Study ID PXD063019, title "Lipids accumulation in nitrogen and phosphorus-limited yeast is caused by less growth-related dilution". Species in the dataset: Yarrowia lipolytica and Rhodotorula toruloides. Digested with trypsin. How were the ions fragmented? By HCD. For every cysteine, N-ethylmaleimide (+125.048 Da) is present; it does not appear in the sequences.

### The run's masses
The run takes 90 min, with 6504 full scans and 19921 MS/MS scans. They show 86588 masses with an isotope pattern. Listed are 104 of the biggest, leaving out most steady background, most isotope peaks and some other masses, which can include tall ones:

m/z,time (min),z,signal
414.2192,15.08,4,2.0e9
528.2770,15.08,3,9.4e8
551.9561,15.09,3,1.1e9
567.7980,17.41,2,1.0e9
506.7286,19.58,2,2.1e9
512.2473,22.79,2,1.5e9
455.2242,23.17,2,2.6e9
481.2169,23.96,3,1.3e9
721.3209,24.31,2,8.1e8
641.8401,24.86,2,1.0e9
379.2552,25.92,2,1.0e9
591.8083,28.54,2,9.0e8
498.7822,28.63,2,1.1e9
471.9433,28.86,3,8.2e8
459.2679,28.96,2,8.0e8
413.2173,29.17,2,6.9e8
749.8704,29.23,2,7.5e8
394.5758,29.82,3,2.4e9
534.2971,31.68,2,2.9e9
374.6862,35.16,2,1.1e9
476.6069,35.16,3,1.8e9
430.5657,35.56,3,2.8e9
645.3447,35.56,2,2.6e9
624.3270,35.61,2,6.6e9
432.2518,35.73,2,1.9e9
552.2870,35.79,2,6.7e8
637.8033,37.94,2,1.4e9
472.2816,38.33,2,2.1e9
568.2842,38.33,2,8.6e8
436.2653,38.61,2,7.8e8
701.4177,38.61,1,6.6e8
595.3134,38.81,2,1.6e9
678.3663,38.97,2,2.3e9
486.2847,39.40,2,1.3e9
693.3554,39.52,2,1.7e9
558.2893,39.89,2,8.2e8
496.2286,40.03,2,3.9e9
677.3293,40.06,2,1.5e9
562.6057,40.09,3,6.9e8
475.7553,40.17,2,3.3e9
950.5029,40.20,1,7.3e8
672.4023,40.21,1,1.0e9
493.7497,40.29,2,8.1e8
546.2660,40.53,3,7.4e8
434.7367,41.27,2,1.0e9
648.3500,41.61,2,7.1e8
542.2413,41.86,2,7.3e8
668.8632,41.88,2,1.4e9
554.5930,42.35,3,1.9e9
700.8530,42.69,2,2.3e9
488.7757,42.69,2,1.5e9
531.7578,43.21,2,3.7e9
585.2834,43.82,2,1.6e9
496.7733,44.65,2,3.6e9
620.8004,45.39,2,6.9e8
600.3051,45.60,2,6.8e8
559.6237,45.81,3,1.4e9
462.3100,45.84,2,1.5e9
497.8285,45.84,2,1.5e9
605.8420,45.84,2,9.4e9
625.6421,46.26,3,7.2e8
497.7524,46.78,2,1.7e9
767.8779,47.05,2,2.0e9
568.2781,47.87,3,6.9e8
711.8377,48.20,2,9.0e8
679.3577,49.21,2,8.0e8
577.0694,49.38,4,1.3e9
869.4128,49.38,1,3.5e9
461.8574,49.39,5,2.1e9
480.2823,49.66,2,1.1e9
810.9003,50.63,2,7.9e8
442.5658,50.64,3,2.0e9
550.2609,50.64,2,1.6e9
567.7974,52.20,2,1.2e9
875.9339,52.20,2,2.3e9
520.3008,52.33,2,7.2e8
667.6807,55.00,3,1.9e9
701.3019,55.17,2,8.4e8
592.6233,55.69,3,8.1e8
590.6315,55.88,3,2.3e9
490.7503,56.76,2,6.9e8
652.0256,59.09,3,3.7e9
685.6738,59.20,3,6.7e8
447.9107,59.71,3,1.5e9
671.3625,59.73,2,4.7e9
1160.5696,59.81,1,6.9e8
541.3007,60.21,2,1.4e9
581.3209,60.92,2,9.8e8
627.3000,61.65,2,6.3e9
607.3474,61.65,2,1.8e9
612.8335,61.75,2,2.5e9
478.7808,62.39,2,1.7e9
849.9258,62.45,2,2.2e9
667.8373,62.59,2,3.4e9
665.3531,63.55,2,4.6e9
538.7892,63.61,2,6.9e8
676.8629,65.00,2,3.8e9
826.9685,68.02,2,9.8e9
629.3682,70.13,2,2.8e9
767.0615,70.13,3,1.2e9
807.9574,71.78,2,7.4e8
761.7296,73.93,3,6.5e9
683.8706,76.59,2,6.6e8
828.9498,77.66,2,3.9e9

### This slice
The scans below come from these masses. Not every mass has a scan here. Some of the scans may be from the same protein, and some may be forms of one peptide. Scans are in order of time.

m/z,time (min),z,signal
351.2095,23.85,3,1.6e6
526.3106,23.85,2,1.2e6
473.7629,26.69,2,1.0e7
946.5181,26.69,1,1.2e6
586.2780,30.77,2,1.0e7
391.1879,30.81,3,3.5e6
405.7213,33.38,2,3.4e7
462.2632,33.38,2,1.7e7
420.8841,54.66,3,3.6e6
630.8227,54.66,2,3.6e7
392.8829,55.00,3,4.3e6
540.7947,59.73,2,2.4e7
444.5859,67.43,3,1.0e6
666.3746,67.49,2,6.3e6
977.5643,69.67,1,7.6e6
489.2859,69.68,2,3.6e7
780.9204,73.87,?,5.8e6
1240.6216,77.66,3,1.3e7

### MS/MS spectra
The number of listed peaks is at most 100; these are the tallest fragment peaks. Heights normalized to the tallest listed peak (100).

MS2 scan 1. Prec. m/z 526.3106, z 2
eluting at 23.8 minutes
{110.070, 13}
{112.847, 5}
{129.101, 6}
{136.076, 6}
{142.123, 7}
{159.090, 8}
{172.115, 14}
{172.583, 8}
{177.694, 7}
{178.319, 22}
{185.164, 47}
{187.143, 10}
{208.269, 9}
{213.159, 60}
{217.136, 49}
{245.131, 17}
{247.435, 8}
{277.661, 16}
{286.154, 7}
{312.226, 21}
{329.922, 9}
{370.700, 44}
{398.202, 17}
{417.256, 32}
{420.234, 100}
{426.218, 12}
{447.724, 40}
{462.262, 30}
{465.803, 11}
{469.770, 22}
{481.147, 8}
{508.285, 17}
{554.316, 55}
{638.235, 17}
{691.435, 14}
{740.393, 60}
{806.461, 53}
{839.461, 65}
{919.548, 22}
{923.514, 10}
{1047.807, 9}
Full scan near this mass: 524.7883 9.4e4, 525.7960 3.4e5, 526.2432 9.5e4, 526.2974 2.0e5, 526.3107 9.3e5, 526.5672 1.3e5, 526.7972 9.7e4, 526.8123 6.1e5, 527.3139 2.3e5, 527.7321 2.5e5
Putative peptide: LVVWHGGRK [near certain]
Annotation: 417.256 y_4+ | 554.316 y_5+ +H | 277.661 y_5++ | 740.393 y_6+ +W | 370.700 y_6++ | 839.461 y_7+ +V | 420.234 y_7++ | 469.770 y_8++ +V | 213.159 b_2+ +LV | 312.226 b_3+ +V | 129.101 y_1-H2O+ | 185.164 a_2+ | 286.154 internal VW | 110.070 immonium H | 159.090 immonium W

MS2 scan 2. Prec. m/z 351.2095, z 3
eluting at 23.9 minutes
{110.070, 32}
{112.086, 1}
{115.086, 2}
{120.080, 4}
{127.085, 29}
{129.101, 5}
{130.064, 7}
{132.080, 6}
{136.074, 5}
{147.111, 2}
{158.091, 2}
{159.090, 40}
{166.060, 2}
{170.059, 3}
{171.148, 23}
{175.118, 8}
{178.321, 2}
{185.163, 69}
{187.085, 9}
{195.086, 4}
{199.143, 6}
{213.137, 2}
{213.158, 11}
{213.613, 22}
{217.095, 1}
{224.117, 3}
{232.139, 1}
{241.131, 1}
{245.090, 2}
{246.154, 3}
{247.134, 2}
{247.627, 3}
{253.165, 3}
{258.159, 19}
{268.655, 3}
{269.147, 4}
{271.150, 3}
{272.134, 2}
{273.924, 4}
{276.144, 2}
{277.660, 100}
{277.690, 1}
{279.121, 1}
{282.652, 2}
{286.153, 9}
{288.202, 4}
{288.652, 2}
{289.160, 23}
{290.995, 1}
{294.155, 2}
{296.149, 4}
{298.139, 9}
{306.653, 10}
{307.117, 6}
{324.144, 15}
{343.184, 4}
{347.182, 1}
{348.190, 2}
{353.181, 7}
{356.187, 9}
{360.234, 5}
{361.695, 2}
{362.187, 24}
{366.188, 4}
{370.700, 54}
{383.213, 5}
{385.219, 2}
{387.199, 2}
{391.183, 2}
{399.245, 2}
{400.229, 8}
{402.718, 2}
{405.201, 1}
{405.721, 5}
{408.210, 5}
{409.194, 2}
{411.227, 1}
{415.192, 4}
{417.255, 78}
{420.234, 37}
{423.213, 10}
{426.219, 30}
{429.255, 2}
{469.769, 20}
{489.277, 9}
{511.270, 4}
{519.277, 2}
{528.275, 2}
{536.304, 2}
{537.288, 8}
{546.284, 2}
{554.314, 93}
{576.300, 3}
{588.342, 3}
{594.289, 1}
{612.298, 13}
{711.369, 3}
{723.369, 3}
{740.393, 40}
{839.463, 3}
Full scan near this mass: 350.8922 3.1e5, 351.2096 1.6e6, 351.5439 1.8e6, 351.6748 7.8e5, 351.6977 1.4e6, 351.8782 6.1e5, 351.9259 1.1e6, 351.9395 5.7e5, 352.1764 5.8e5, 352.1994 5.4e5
Same neutral mass as scan 1, in a different charge state and at about the same time. The peaks in common include that scan's y_4+, y_5+, y_5++, y_6+, y_6++, y_7+, y_7++ and y_8++.
Putative peptide: LVVWHGGRK [near certain]
Annotation: 147.111 y_1+ +K | 360.234 y_3+ +GR | 417.255 y_4+ +G | 554.314 y_5+ +H | 277.660 y_5++ | 740.393 y_6+ +W | 370.700 y_6++ | 839.463 y_7+ +V | 420.234 y_7++ | 469.769 y_8++ +V | 213.158 b_2+ +LV | 129.101 y_1-H2O+ | 399.245 y_4-H2O+ | 400.229 y_4-NH3+ | 537.288 y_5-NH3+ | 269.147 y_5-NH3++ | 723.369 y_6-NH3+ | 362.187 y_6-NH3++ | 185.163 a_2+ | 171.148 internal VV-CO | 195.086 internal HG | 199.143 internal VV | 258.159 internal VW-CO | 271.150 internal GGR | 286.153 internal VW | 296.149 internal WH-CO | 324.144 internal WH | 385.219 internal VVW | 408.210 internal HGGR | 423.213 internal VWH | 110.070 immonium H | 112.086 immonium R-NH3 | 159.090 immonium W

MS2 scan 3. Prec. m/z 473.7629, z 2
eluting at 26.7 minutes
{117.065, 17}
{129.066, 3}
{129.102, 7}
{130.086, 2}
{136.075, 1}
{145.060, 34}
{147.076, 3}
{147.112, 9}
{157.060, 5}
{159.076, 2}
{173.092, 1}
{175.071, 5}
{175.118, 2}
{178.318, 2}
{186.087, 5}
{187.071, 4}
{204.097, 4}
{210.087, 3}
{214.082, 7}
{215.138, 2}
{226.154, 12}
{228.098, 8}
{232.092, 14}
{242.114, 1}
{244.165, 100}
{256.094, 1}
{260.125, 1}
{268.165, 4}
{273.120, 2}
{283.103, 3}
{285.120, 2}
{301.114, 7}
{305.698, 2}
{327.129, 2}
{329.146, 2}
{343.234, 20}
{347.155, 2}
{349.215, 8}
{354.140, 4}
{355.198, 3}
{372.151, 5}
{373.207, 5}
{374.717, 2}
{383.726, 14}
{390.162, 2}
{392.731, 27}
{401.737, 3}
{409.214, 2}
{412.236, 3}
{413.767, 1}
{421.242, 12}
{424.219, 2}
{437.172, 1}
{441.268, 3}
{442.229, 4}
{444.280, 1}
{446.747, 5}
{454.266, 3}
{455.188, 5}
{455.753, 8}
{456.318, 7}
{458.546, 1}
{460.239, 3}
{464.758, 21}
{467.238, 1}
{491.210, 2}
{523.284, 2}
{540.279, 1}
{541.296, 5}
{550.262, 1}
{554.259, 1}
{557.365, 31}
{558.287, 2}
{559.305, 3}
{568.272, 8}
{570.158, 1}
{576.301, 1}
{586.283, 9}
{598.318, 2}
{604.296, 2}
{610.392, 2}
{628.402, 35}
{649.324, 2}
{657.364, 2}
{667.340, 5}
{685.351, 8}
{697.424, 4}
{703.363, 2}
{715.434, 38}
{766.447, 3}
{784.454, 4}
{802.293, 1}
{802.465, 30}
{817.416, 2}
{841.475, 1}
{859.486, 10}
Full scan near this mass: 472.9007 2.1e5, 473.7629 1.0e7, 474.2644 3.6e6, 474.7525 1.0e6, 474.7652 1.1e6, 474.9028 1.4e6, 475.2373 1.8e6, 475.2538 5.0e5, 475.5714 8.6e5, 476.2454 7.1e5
Putative peptide: SGSSATIVPK [near certain]
Annotation: 147.112 y_1+ +K | 244.165 y_2+ +P | 343.234 y_3+ +V | 456.318 y_4+ +I | 557.365 y_5+ +T | 628.402 y_6+ +A | 715.434 y_7+ +S | 802.465 y_8+ +S | 401.737 y_8++ | 859.486 y_9+ +G | 145.060 b_2+ +SG | 232.092 b_3+ +S | 390.162 b_5+ +SA | 491.210 b_6+ +T | 604.296 b_7+ +I | 703.363 b_8+ +V | 129.102 y_1-H2O+ | 130.086 y_1-NH3+ | 226.154 y_2-H2O+ | 610.392 y_6-H2O+ | 305.698 y_6-H2O++ | 697.424 y_7-H2O+ | 349.215 y_7-H2O++ | 784.454 y_8-H2O+ | 392.731 y_8-H2O++ | 841.475 y_9-H2O+ | 421.242 y_9-H2O++ | 214.082 b_3-H2O+ | 301.114 b_4-H2O+ | 372.151 b_5-H2O+ | 586.283 b_7-H2O+ | 685.351 b_8-H2O+ | 117.065 a_2+ | 204.097 a_3+ | 576.301 a_7+ | 464.758 parent-H2O++ | 147.076 internal SS-CO | 157.060 internal SS-H2O | 159.076 internal SA | 173.092 internal AT | 175.071 internal SS | 215.138 internal TI | 242.114 internal SAT-H2O | 260.125 internal SAT | 347.155 internal SSAT | 373.207 internal SATI

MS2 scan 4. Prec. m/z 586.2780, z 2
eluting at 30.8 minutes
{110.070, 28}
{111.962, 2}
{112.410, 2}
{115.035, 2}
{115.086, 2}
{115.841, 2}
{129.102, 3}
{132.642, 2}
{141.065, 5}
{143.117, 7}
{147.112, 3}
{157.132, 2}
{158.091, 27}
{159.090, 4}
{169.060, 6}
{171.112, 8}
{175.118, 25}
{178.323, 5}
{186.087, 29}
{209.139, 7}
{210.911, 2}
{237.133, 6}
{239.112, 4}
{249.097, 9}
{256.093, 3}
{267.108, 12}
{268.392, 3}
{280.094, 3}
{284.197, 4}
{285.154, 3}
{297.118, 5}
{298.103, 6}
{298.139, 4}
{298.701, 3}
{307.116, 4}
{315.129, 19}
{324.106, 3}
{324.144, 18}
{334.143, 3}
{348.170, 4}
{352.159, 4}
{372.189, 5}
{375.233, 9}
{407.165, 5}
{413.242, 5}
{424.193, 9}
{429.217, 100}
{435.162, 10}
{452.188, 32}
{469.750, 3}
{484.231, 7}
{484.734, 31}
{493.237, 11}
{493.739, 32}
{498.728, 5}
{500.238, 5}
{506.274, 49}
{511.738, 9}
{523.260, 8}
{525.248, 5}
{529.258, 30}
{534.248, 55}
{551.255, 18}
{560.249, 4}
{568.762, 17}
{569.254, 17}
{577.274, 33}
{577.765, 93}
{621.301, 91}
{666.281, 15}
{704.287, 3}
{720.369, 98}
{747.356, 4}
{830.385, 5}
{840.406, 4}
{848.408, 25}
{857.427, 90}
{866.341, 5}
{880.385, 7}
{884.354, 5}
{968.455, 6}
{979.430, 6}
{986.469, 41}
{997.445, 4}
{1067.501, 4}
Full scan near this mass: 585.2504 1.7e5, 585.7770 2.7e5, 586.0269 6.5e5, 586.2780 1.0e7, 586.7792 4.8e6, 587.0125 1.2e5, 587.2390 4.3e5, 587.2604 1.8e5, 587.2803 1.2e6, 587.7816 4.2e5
Putative peptide: NAQ[+0.9840]HVDMSIR [near certain]
Annotation: 175.118 y_1+ +R | 375.233 y_3+ +SI | 506.274 y_4+ +M | 621.301 y_5+ +D | 720.369 y_6+ +V | 857.427 y_7+ +H | 429.217 y_7++ | 986.469 y_8+ +Q[+0.9840] | 493.739 y_8++ | 529.258 y_9++ +A | 186.087 b_2+ +NA | 315.129 b_3+ +Q[+0.9840] | 452.188 b_4+ +H | 551.255 b_5+ +V | 666.281 b_6+ +D | 884.354 b_8+ +MS | 997.445 b_9+ +I | 840.406 y_7-NH3+ | 968.455 y_8-H2O+ | 484.734 y_8-H2O++ | 169.060 b_2-NH3+ | 297.118 b_3-H2O+ | 298.103 b_3-NH3+ | 435.162 b_4-NH3+ | 866.341 b_8-H2O+ | 979.430 b_9-H2O+ | 158.091 a_2+ | 424.193 a_4+ | 523.260 a_5+ | 577.274 parent-H2O++ | 577.765 parent-NH3++ | 209.139 internal HV-CO | 237.133 internal HV | 239.112 internal Q[+0.9840]H-CO | 267.108 internal Q[+0.9840]H | 352.159 internal HVD | 110.070 immonium H

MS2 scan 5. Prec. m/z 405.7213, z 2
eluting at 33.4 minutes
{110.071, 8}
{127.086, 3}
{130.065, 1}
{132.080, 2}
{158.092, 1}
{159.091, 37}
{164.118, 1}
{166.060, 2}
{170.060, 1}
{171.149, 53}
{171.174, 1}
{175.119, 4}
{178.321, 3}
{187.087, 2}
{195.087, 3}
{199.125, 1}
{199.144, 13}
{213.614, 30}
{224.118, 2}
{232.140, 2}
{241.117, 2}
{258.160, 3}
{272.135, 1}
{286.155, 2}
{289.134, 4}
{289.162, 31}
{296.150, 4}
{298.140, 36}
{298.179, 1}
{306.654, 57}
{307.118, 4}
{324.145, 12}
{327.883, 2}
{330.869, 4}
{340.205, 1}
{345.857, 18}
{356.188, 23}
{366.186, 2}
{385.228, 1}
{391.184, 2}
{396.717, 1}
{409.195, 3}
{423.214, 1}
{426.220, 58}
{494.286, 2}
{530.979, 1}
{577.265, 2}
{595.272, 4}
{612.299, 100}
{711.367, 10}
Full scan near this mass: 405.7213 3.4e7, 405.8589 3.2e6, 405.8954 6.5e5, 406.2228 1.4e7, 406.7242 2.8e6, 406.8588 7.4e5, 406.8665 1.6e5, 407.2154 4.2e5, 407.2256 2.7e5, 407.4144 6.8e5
Putative peptide: VVWHGGR [near certain]
Annotation: 175.119 y_1+ +R | 232.140 y_2+ +G | 289.162 y_3+ +G | 426.220 y_4+ +H | 213.614 y_4++ | 612.299 y_5+ +W | 306.654 y_5++ | 711.367 y_6+ +V | 356.188 y_6++ | 199.144 b_2+ +VV | 158.092 y_1-NH3+ | 272.135 y_3-NH3+ | 409.195 y_4-NH3+ | 595.272 y_5-NH3+ | 298.140 y_5-NH3++ | 171.149 a_2+ | 396.717 parent-H2O++ | 195.087 internal HG | 258.160 internal VW-CO | 286.155 internal VW | 296.150 internal WH-CO | 324.145 internal WH | 423.214 internal VWH | 110.071 immonium H | 159.091 immonium W

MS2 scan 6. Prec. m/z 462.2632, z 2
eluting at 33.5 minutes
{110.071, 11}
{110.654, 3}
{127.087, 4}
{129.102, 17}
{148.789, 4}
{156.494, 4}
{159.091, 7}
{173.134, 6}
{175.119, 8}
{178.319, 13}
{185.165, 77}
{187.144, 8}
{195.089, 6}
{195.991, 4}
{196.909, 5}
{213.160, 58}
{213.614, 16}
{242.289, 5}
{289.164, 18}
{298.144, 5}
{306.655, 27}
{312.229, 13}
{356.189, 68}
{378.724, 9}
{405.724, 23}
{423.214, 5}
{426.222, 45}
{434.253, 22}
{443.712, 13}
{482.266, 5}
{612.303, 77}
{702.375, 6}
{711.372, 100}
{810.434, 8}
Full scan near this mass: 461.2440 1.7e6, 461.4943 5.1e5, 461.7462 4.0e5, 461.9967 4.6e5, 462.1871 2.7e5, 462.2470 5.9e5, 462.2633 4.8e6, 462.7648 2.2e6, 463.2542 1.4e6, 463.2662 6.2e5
Relative to scan 5, this peptide measures about 113.08 Da heavier. The two peak together, so the shorter may have broken off the longer in the ion source. Shared peaks include scan 5's y_1+, y_3+, y_4+, y_4++, y_5+, y_5++, y_6+ and y_6++. Moved by the same mass: that scan's b_2+ to 312.229 (b_3+ here).
Putative peptide: LVVWHGGR [near certain]
Annotation: 175.119 y_1+ +R | 289.164 y_3+ +GG | 426.222 y_4+ +H | 213.614 y_4++ | 612.303 y_5+ +W | 306.655 y_5++ | 711.372 y_6+ +V | 356.189 y_6++ | 810.434 y_7+ +V | 405.724 y_7++ | 213.160 b_2+ +LV | 312.229 b_3+ +V | 298.144 y_5-NH3++ | 185.165 a_2+ | 195.089 internal HG | 423.214 internal VWH | 110.071 immonium H | 159.091 immonium W

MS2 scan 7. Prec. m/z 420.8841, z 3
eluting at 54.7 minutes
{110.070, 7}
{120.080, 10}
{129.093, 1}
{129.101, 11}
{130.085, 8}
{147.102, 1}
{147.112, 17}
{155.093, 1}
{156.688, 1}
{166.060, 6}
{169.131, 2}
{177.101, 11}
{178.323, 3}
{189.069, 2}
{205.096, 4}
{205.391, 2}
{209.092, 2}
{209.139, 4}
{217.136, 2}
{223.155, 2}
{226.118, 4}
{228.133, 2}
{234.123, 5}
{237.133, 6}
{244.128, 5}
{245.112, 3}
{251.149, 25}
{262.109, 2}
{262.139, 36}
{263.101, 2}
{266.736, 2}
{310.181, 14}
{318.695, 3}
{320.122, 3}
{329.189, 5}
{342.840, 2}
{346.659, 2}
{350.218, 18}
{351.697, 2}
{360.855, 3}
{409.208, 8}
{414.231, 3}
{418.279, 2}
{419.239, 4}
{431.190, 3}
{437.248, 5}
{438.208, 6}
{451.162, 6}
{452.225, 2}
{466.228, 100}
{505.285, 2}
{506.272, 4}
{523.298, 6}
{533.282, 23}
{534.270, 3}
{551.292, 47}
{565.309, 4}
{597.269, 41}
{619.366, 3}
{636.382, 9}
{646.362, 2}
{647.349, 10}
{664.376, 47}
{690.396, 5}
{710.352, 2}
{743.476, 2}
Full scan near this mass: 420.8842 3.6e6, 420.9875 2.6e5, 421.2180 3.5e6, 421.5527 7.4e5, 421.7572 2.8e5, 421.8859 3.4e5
Putative peptide: IHVSNLMGFDK [near certain]
Annotation: 147.112 y_1+ +K | 262.139 y_2+ +D | 409.208 y_3+ +F | 466.228 y_4+ +G | 597.269 y_5+ +M | 710.352 y_6+ +L | 251.149 b_2+ +IH | 350.218 b_3+ +V | 437.248 b_4+ +S | 551.292 b_5+ +N | 664.376 b_6+ +L | 129.101 y_1-H2O+ | 130.085 y_1-NH3+ | 244.128 y_2-H2O+ | 245.112 y_2-NH3+ | 419.239 b_4-H2O+ | 533.282 b_5-H2O+ | 534.270 b_5-NH3+ | 646.362 b_6-H2O+ | 647.349 b_6-NH3+ | 223.155 a_2+ | 523.298 a_5+ | 636.382 a_6+ | 177.101 internal GF-CO | 189.069 internal MG | 205.096 internal GF | 209.139 internal HV-CO | 228.133 internal NL | 237.133 internal HV | 263.101 internal FD | 320.122 internal GFD | 414.231 internal VSNL | 438.208 internal HVSN | 451.162 internal MGFD | 110.070 immonium H | 120.080 immonium F

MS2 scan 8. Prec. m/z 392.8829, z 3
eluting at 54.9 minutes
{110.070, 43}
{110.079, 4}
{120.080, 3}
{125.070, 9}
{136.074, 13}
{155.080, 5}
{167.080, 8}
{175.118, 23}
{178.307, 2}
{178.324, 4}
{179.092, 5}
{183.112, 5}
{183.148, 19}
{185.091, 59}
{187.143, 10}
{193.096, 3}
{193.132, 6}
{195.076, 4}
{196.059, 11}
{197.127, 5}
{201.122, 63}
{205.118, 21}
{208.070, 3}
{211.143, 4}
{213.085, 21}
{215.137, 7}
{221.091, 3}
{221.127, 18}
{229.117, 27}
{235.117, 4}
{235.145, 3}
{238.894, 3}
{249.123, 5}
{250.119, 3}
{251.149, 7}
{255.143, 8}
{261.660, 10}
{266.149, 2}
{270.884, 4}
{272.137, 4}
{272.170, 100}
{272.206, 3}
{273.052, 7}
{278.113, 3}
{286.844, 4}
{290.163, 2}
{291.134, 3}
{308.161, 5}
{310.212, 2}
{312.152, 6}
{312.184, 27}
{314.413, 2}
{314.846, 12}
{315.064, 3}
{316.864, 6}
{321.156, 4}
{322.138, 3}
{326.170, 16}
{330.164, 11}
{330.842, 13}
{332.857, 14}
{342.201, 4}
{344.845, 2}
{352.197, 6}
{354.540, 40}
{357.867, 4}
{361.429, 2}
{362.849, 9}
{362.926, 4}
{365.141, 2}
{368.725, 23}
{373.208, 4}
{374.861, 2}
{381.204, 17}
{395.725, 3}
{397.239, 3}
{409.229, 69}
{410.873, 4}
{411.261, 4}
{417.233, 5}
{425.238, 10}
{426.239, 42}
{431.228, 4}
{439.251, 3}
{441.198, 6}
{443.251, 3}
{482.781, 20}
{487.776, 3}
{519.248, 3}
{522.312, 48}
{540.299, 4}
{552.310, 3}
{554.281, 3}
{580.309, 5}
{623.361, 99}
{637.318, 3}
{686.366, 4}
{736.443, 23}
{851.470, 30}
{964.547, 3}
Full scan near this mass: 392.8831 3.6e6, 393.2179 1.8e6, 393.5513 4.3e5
Putative peptide: DPLDITLHPR [near certain]
Annotation: 175.118 y_1+ +R | 272.170 y_2+ +P | 409.229 y_3+ +H | 205.118 y_3++ | 522.312 y_4+ +L | 261.660 y_4++ | 623.361 y_5+ +T | 312.184 y_5++ | 736.443 y_6+ +I | 368.725 y_6++ | 851.470 y_7+ +D | 426.239 y_7++ | 964.547 y_8+ +L | 482.781 y_8++ | 354.540 y_9+++ +P | 213.085 b_2+ +DP | 326.170 b_3+ +L | 441.198 b_4+ +D | 554.281 b_5+ +I | 255.143 y_2-NH3+ | 417.233 y_7-H2O++ | 195.076 b_2-H2O+ | 308.161 b_3-H2O+ | 637.318 b_6-H2O+ | 185.091 a_2+ | 183.148 internal PL-CO | 187.143 internal IT-CO | 197.127 internal IT-H2O | 201.122 internal LD-CO | 211.143 internal PL | 215.137 internal IT | 229.117 internal LD | 235.117 internal HP | 251.149 internal LH | 312.152 internal DIT-H2O | 330.164 internal DIT | 342.201 internal LDI | 352.197 internal TLH | 439.251 internal PLDI | 443.251 internal LDIT | 540.299 internal PLDIT | 110.070 immonium H

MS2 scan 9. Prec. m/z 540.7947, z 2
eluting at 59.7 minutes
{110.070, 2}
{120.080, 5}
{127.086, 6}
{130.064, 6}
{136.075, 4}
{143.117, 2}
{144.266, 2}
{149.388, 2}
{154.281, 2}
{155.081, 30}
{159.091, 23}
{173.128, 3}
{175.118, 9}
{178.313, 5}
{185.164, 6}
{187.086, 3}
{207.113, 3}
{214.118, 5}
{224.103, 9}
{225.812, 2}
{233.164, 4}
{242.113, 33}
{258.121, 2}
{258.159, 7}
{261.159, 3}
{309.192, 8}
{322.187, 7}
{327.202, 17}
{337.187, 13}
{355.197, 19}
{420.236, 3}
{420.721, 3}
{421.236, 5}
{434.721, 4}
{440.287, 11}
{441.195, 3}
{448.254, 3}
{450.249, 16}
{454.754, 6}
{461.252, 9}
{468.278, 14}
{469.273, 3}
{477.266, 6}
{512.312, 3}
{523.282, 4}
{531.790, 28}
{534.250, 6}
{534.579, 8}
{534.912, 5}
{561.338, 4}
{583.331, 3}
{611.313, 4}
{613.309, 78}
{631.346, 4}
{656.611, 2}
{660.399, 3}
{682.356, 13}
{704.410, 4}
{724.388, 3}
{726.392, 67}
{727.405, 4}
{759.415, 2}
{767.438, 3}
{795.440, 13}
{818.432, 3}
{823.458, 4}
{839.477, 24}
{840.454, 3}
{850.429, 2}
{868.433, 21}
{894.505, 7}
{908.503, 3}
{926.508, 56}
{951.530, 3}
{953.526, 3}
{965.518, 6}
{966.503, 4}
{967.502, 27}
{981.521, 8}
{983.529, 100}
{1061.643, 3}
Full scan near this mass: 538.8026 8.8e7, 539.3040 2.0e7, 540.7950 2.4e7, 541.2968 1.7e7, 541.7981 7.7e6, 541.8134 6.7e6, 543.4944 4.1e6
Putative peptide: PGSLLYQFR [near certain]
Annotation: 175.118 y_1+ +R | 322.187 y_2+ +F | 450.249 y_3+ +Q | 613.309 y_4+ +Y | 726.392 y_5+ +L | 839.477 y_6+ +L | 420.236 y_6++ | 926.508 y_7+ +S | 983.529 y_8+ +G | 155.081 b_2+ +PG | 242.113 b_3+ +S | 355.197 b_4+ +L | 468.278 b_5+ +L | 631.346 b_6+ +Y | 908.503 y_7-H2O+ | 454.754 y_7-H2O++ | 965.518 y_8-H2O+ | 966.503 y_8-NH3+ | 224.103 b_3-H2O+ | 337.187 b_4-H2O+ | 127.086 a_2+ | 214.118 a_3+ | 327.202 a_4+ | 440.287 a_5+ | 531.790 parent-H2O++ | 120.080 immonium F | 136.075 immonium Y

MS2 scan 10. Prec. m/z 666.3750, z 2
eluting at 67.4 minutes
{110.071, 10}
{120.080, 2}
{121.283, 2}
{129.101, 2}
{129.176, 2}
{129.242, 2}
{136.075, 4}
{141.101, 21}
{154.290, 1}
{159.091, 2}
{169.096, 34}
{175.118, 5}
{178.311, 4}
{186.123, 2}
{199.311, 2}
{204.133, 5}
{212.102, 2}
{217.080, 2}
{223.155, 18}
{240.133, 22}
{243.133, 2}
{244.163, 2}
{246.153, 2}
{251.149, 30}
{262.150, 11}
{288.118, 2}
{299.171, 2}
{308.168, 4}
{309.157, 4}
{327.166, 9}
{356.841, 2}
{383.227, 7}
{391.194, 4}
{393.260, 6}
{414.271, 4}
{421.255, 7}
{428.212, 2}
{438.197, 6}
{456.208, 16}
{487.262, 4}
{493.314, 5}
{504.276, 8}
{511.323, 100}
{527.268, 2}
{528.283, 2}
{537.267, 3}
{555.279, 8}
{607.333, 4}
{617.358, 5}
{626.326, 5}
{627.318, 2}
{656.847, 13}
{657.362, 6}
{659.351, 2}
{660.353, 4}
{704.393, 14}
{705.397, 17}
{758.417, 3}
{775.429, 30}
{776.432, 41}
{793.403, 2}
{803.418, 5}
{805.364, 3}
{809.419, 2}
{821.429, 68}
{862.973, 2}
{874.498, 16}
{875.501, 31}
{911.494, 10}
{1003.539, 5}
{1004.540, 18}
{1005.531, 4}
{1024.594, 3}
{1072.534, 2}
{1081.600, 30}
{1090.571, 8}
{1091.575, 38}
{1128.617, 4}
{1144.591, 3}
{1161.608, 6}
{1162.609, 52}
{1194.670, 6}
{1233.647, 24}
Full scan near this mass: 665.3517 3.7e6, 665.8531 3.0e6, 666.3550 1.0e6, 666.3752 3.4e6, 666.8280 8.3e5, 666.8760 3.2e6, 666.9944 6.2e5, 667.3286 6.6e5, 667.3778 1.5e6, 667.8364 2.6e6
Putative peptide: HLGIWVDPPLGK [near certain]
Annotation: 204.133 y_2+ +GK | 414.271 y_4+ +PL | 511.323 y_5+ +P | 911.494 y_8+ +WVD | 1081.600 y_10+ +GI | 251.149 b_2+ +HL | 308.168 b_3+ +G | 421.255 b_4+ +I | 607.333 b_5+ +W | 821.429 b_7+ +VD | 1128.617 b_10+ +PPL | 129.101 y_1-H2O+ | 186.123 y_2-H2O+ | 504.276 y_9-NH3++ | 803.418 b_7-H2O+ | 223.155 a_2+ | 393.260 a_4+ | 110.071 immonium H | 159.091 immonium W

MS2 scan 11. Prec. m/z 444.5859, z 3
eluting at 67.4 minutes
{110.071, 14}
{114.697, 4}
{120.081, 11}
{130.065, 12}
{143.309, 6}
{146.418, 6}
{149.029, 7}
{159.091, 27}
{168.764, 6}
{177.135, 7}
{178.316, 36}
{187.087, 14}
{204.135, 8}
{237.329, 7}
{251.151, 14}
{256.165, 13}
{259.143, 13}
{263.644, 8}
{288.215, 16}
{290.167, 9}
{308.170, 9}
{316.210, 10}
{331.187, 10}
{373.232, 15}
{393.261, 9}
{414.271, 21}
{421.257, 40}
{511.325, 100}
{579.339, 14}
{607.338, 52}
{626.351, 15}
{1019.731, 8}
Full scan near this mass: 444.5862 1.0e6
The same neutral mass as scan 10, at another charge and at about the same time. Recurring here: that scan's b_2+, b_3+, b_4+, b_5+, y_2+, y_4+ and y_5+.
Putative peptide: HLGIWVDPPLGK [near certain]
Annotation: 204.135 y_2+ +GK | 414.271 y_4+ +PL | 511.325 y_5+ +P | 256.165 y_5++ | 626.351 y_6+ +D | 251.151 b_2+ +HL | 308.170 b_3+ +G | 421.257 b_4+ +I | 607.338 b_5+ +W | 393.261 a_4+ | 579.339 a_5+ | 110.071 immonium H | 159.091 immonium W

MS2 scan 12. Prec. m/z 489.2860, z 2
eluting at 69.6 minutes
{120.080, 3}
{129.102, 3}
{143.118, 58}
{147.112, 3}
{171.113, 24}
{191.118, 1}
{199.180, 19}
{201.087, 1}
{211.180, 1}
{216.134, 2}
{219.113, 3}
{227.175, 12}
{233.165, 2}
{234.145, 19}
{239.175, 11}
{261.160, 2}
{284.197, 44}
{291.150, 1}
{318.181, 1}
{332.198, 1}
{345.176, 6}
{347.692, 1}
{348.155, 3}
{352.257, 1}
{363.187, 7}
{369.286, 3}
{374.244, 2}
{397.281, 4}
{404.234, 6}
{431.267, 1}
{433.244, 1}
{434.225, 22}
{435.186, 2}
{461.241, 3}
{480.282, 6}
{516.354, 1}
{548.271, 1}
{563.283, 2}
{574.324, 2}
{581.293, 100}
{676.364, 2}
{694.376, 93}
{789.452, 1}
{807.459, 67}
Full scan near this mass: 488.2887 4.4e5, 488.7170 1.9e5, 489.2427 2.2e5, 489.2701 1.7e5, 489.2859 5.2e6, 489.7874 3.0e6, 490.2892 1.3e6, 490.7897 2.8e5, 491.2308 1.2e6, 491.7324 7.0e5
Putative peptide: GLLLFAESK [near certain]
Annotation: 147.112 y_1+ +K | 234.145 y_2+ +S | 363.187 y_3+ +E | 434.225 y_4+ +A | 581.293 y_5+ +F | 291.150 y_5++ | 694.376 y_6+ +L | 347.692 y_6++ | 807.459 y_7+ +L | 404.234 y_7++ | 171.113 b_2+ +GL | 284.197 b_3+ +L | 397.281 b_4+ +L | 129.102 y_1-H2O+ | 216.134 y_2-H2O+ | 345.176 y_3-H2O+ | 563.283 y_5-H2O+ | 676.364 y_6-H2O+ | 789.452 y_7-H2O+ | 143.118 a_2+ | 369.286 a_4+ | 480.282 parent-H2O++ | 191.118 internal FA-CO | 199.180 internal LL-CO | 201.087 internal AE | 219.113 internal FA | 227.175 internal LL | 233.165 internal LF-CO | 261.160 internal LF | 332.198 internal LFA | 348.155 internal FAE | 374.244 internal LLF | 435.186 internal FAES | 461.241 internal LFAE | 120.080 immonium F

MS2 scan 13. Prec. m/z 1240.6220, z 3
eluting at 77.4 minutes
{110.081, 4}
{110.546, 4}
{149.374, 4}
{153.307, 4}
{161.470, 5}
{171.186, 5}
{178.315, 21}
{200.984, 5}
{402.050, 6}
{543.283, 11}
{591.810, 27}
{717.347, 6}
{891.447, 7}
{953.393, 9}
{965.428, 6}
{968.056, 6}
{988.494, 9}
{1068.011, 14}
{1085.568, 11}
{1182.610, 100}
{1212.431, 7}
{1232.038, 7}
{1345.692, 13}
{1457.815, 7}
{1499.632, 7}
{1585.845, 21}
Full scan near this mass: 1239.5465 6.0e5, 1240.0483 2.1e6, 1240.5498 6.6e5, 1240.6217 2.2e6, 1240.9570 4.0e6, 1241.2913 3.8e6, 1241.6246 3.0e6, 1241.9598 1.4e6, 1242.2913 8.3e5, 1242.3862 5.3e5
Putative peptide: KPTTALSLGPYGSALQPGQEYSGAYPPPFGPAETAAK [toss-up]
Annotation: 891.447 y_9+ | 988.494 y_10+ +P | 1085.568 y_11+ +P | 543.283 y_11++ | 1182.610 y_12+ +P | 591.810 y_12++ | 1345.692 y_13+ +Y | 1068.011 y_21++ | 1457.815 b_15+ | 1585.845 b_16+ +Q

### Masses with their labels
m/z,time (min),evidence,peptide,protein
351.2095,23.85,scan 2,LVVWHGGRK,BY PROTMAP: gi|647397136|emb|CDR39931.1| RHTO0S04e12200g1_1 [Rhodosporidium toruloides] (A0A0K3CJT5)
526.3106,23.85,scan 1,LVVWHGGRK,BY PROTMAP: gi|647397136|emb|CDR39931.1| RHTO0S04e12200g1_1 [Rhodosporidium toruloides] (A0A0K3CJT5)
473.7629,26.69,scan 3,SGSSATIVPK,RHTO0S29e00562g1_1 (A0A061BJT8)
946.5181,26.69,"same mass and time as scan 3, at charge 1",SGSSATIVPK,RHTO0S29e00562g1_1 (A0A061BJT8)
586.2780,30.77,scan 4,NAQ[+0.9840]HVDMSIR,BY PROTMAP: gi|647397136|emb|CDR39931.1| RHTO0S04e12200g1_1 [Rhodosporidium toruloides] (A0A0K3CJT5)
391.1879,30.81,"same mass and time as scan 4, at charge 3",NAQ[+0.9840]HVDMSIR,BY PROTMAP: gi|647397136|emb|CDR39931.1| RHTO0S04e12200g1_1 [Rhodosporidium toruloides] (A0A0K3CJT5)
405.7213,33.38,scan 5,VVWHGGR,BY PROTMAP: gi|647397136|emb|CDR39931.1| RHTO0S04e12200g1_1 [Rhodosporidium toruloides] (A0A0K3CJT5)
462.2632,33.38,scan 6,LVVWHGGR,BY PROTMAP: gi|647397136|emb|CDR39931.1| RHTO0S04e12200g1_1 [Rhodosporidium toruloides] (A0A0K3CJT5)
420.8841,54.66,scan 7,IHVSNLMGFDK,DNA-directed RNA polymerase (A0A0K3CPA8)
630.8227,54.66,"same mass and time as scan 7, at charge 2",IHVSNLMGFDK,DNA-directed RNA polymerase (A0A0K3CPA8)
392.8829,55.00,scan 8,DPLDITLHPR,DNA-directed RNA polymerase (A0A0K3CPA8)
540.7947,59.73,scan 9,PGSLLYQFR,RHTO0S29e00562g1_1 (A0A061BJT8)
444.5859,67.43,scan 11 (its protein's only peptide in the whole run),HLGIWVDPPLGK,Uncharacterized protein (A0A0K3CDQ8) (rests on one peptide)
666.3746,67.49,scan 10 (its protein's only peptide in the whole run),HLGIWVDPPLGK,Uncharacterized protein (A0A0K3CDQ8) (rests on one peptide)
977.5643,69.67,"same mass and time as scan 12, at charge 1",GLLLFAESK,DNA-directed RNA polymerase (A0A0K3CPA8)
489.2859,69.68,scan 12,GLLLFAESK,DNA-directed RNA polymerase (A0A0K3CPA8)
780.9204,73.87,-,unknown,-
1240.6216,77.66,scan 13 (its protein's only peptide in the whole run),KPTTALSLGPYGSALQPGQEYSGAYPPPFGPAETAAK (uncertain),"RHTO0S03e00804g1_1 (A0A061ARC5), if the peptide is right (rests on one peptide)"

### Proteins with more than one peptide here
- Scans 1, 2, 4, 5 and 6: 4 peptides of BY PROTMAP: gi|647397136|emb|CDR39931.1| RHTO0S04e12200g1_1 [Rhodosporidium toruloides] (FGENESH: predicted gene_8.481, A0A0K3CJT5). These scans cover residues 37-46 and 63-71 of its 200 residues.
- Scans 3 and 9: 2 peptides of RHTO0S29e00562g1_1 (RHTO0S_29e00562g, A0A061BJT8). These scans cover residues 222-230 and 319-328 of its 328 residues.
- Scans 7, 8 and 12: 3 peptides of DNA-directed RNA polymerase (FGENESH: predicted gene_13.228, A0A0K3CPA8). These scans cover residues 619-628, 807-815 and 827-837 of its 1343 residues.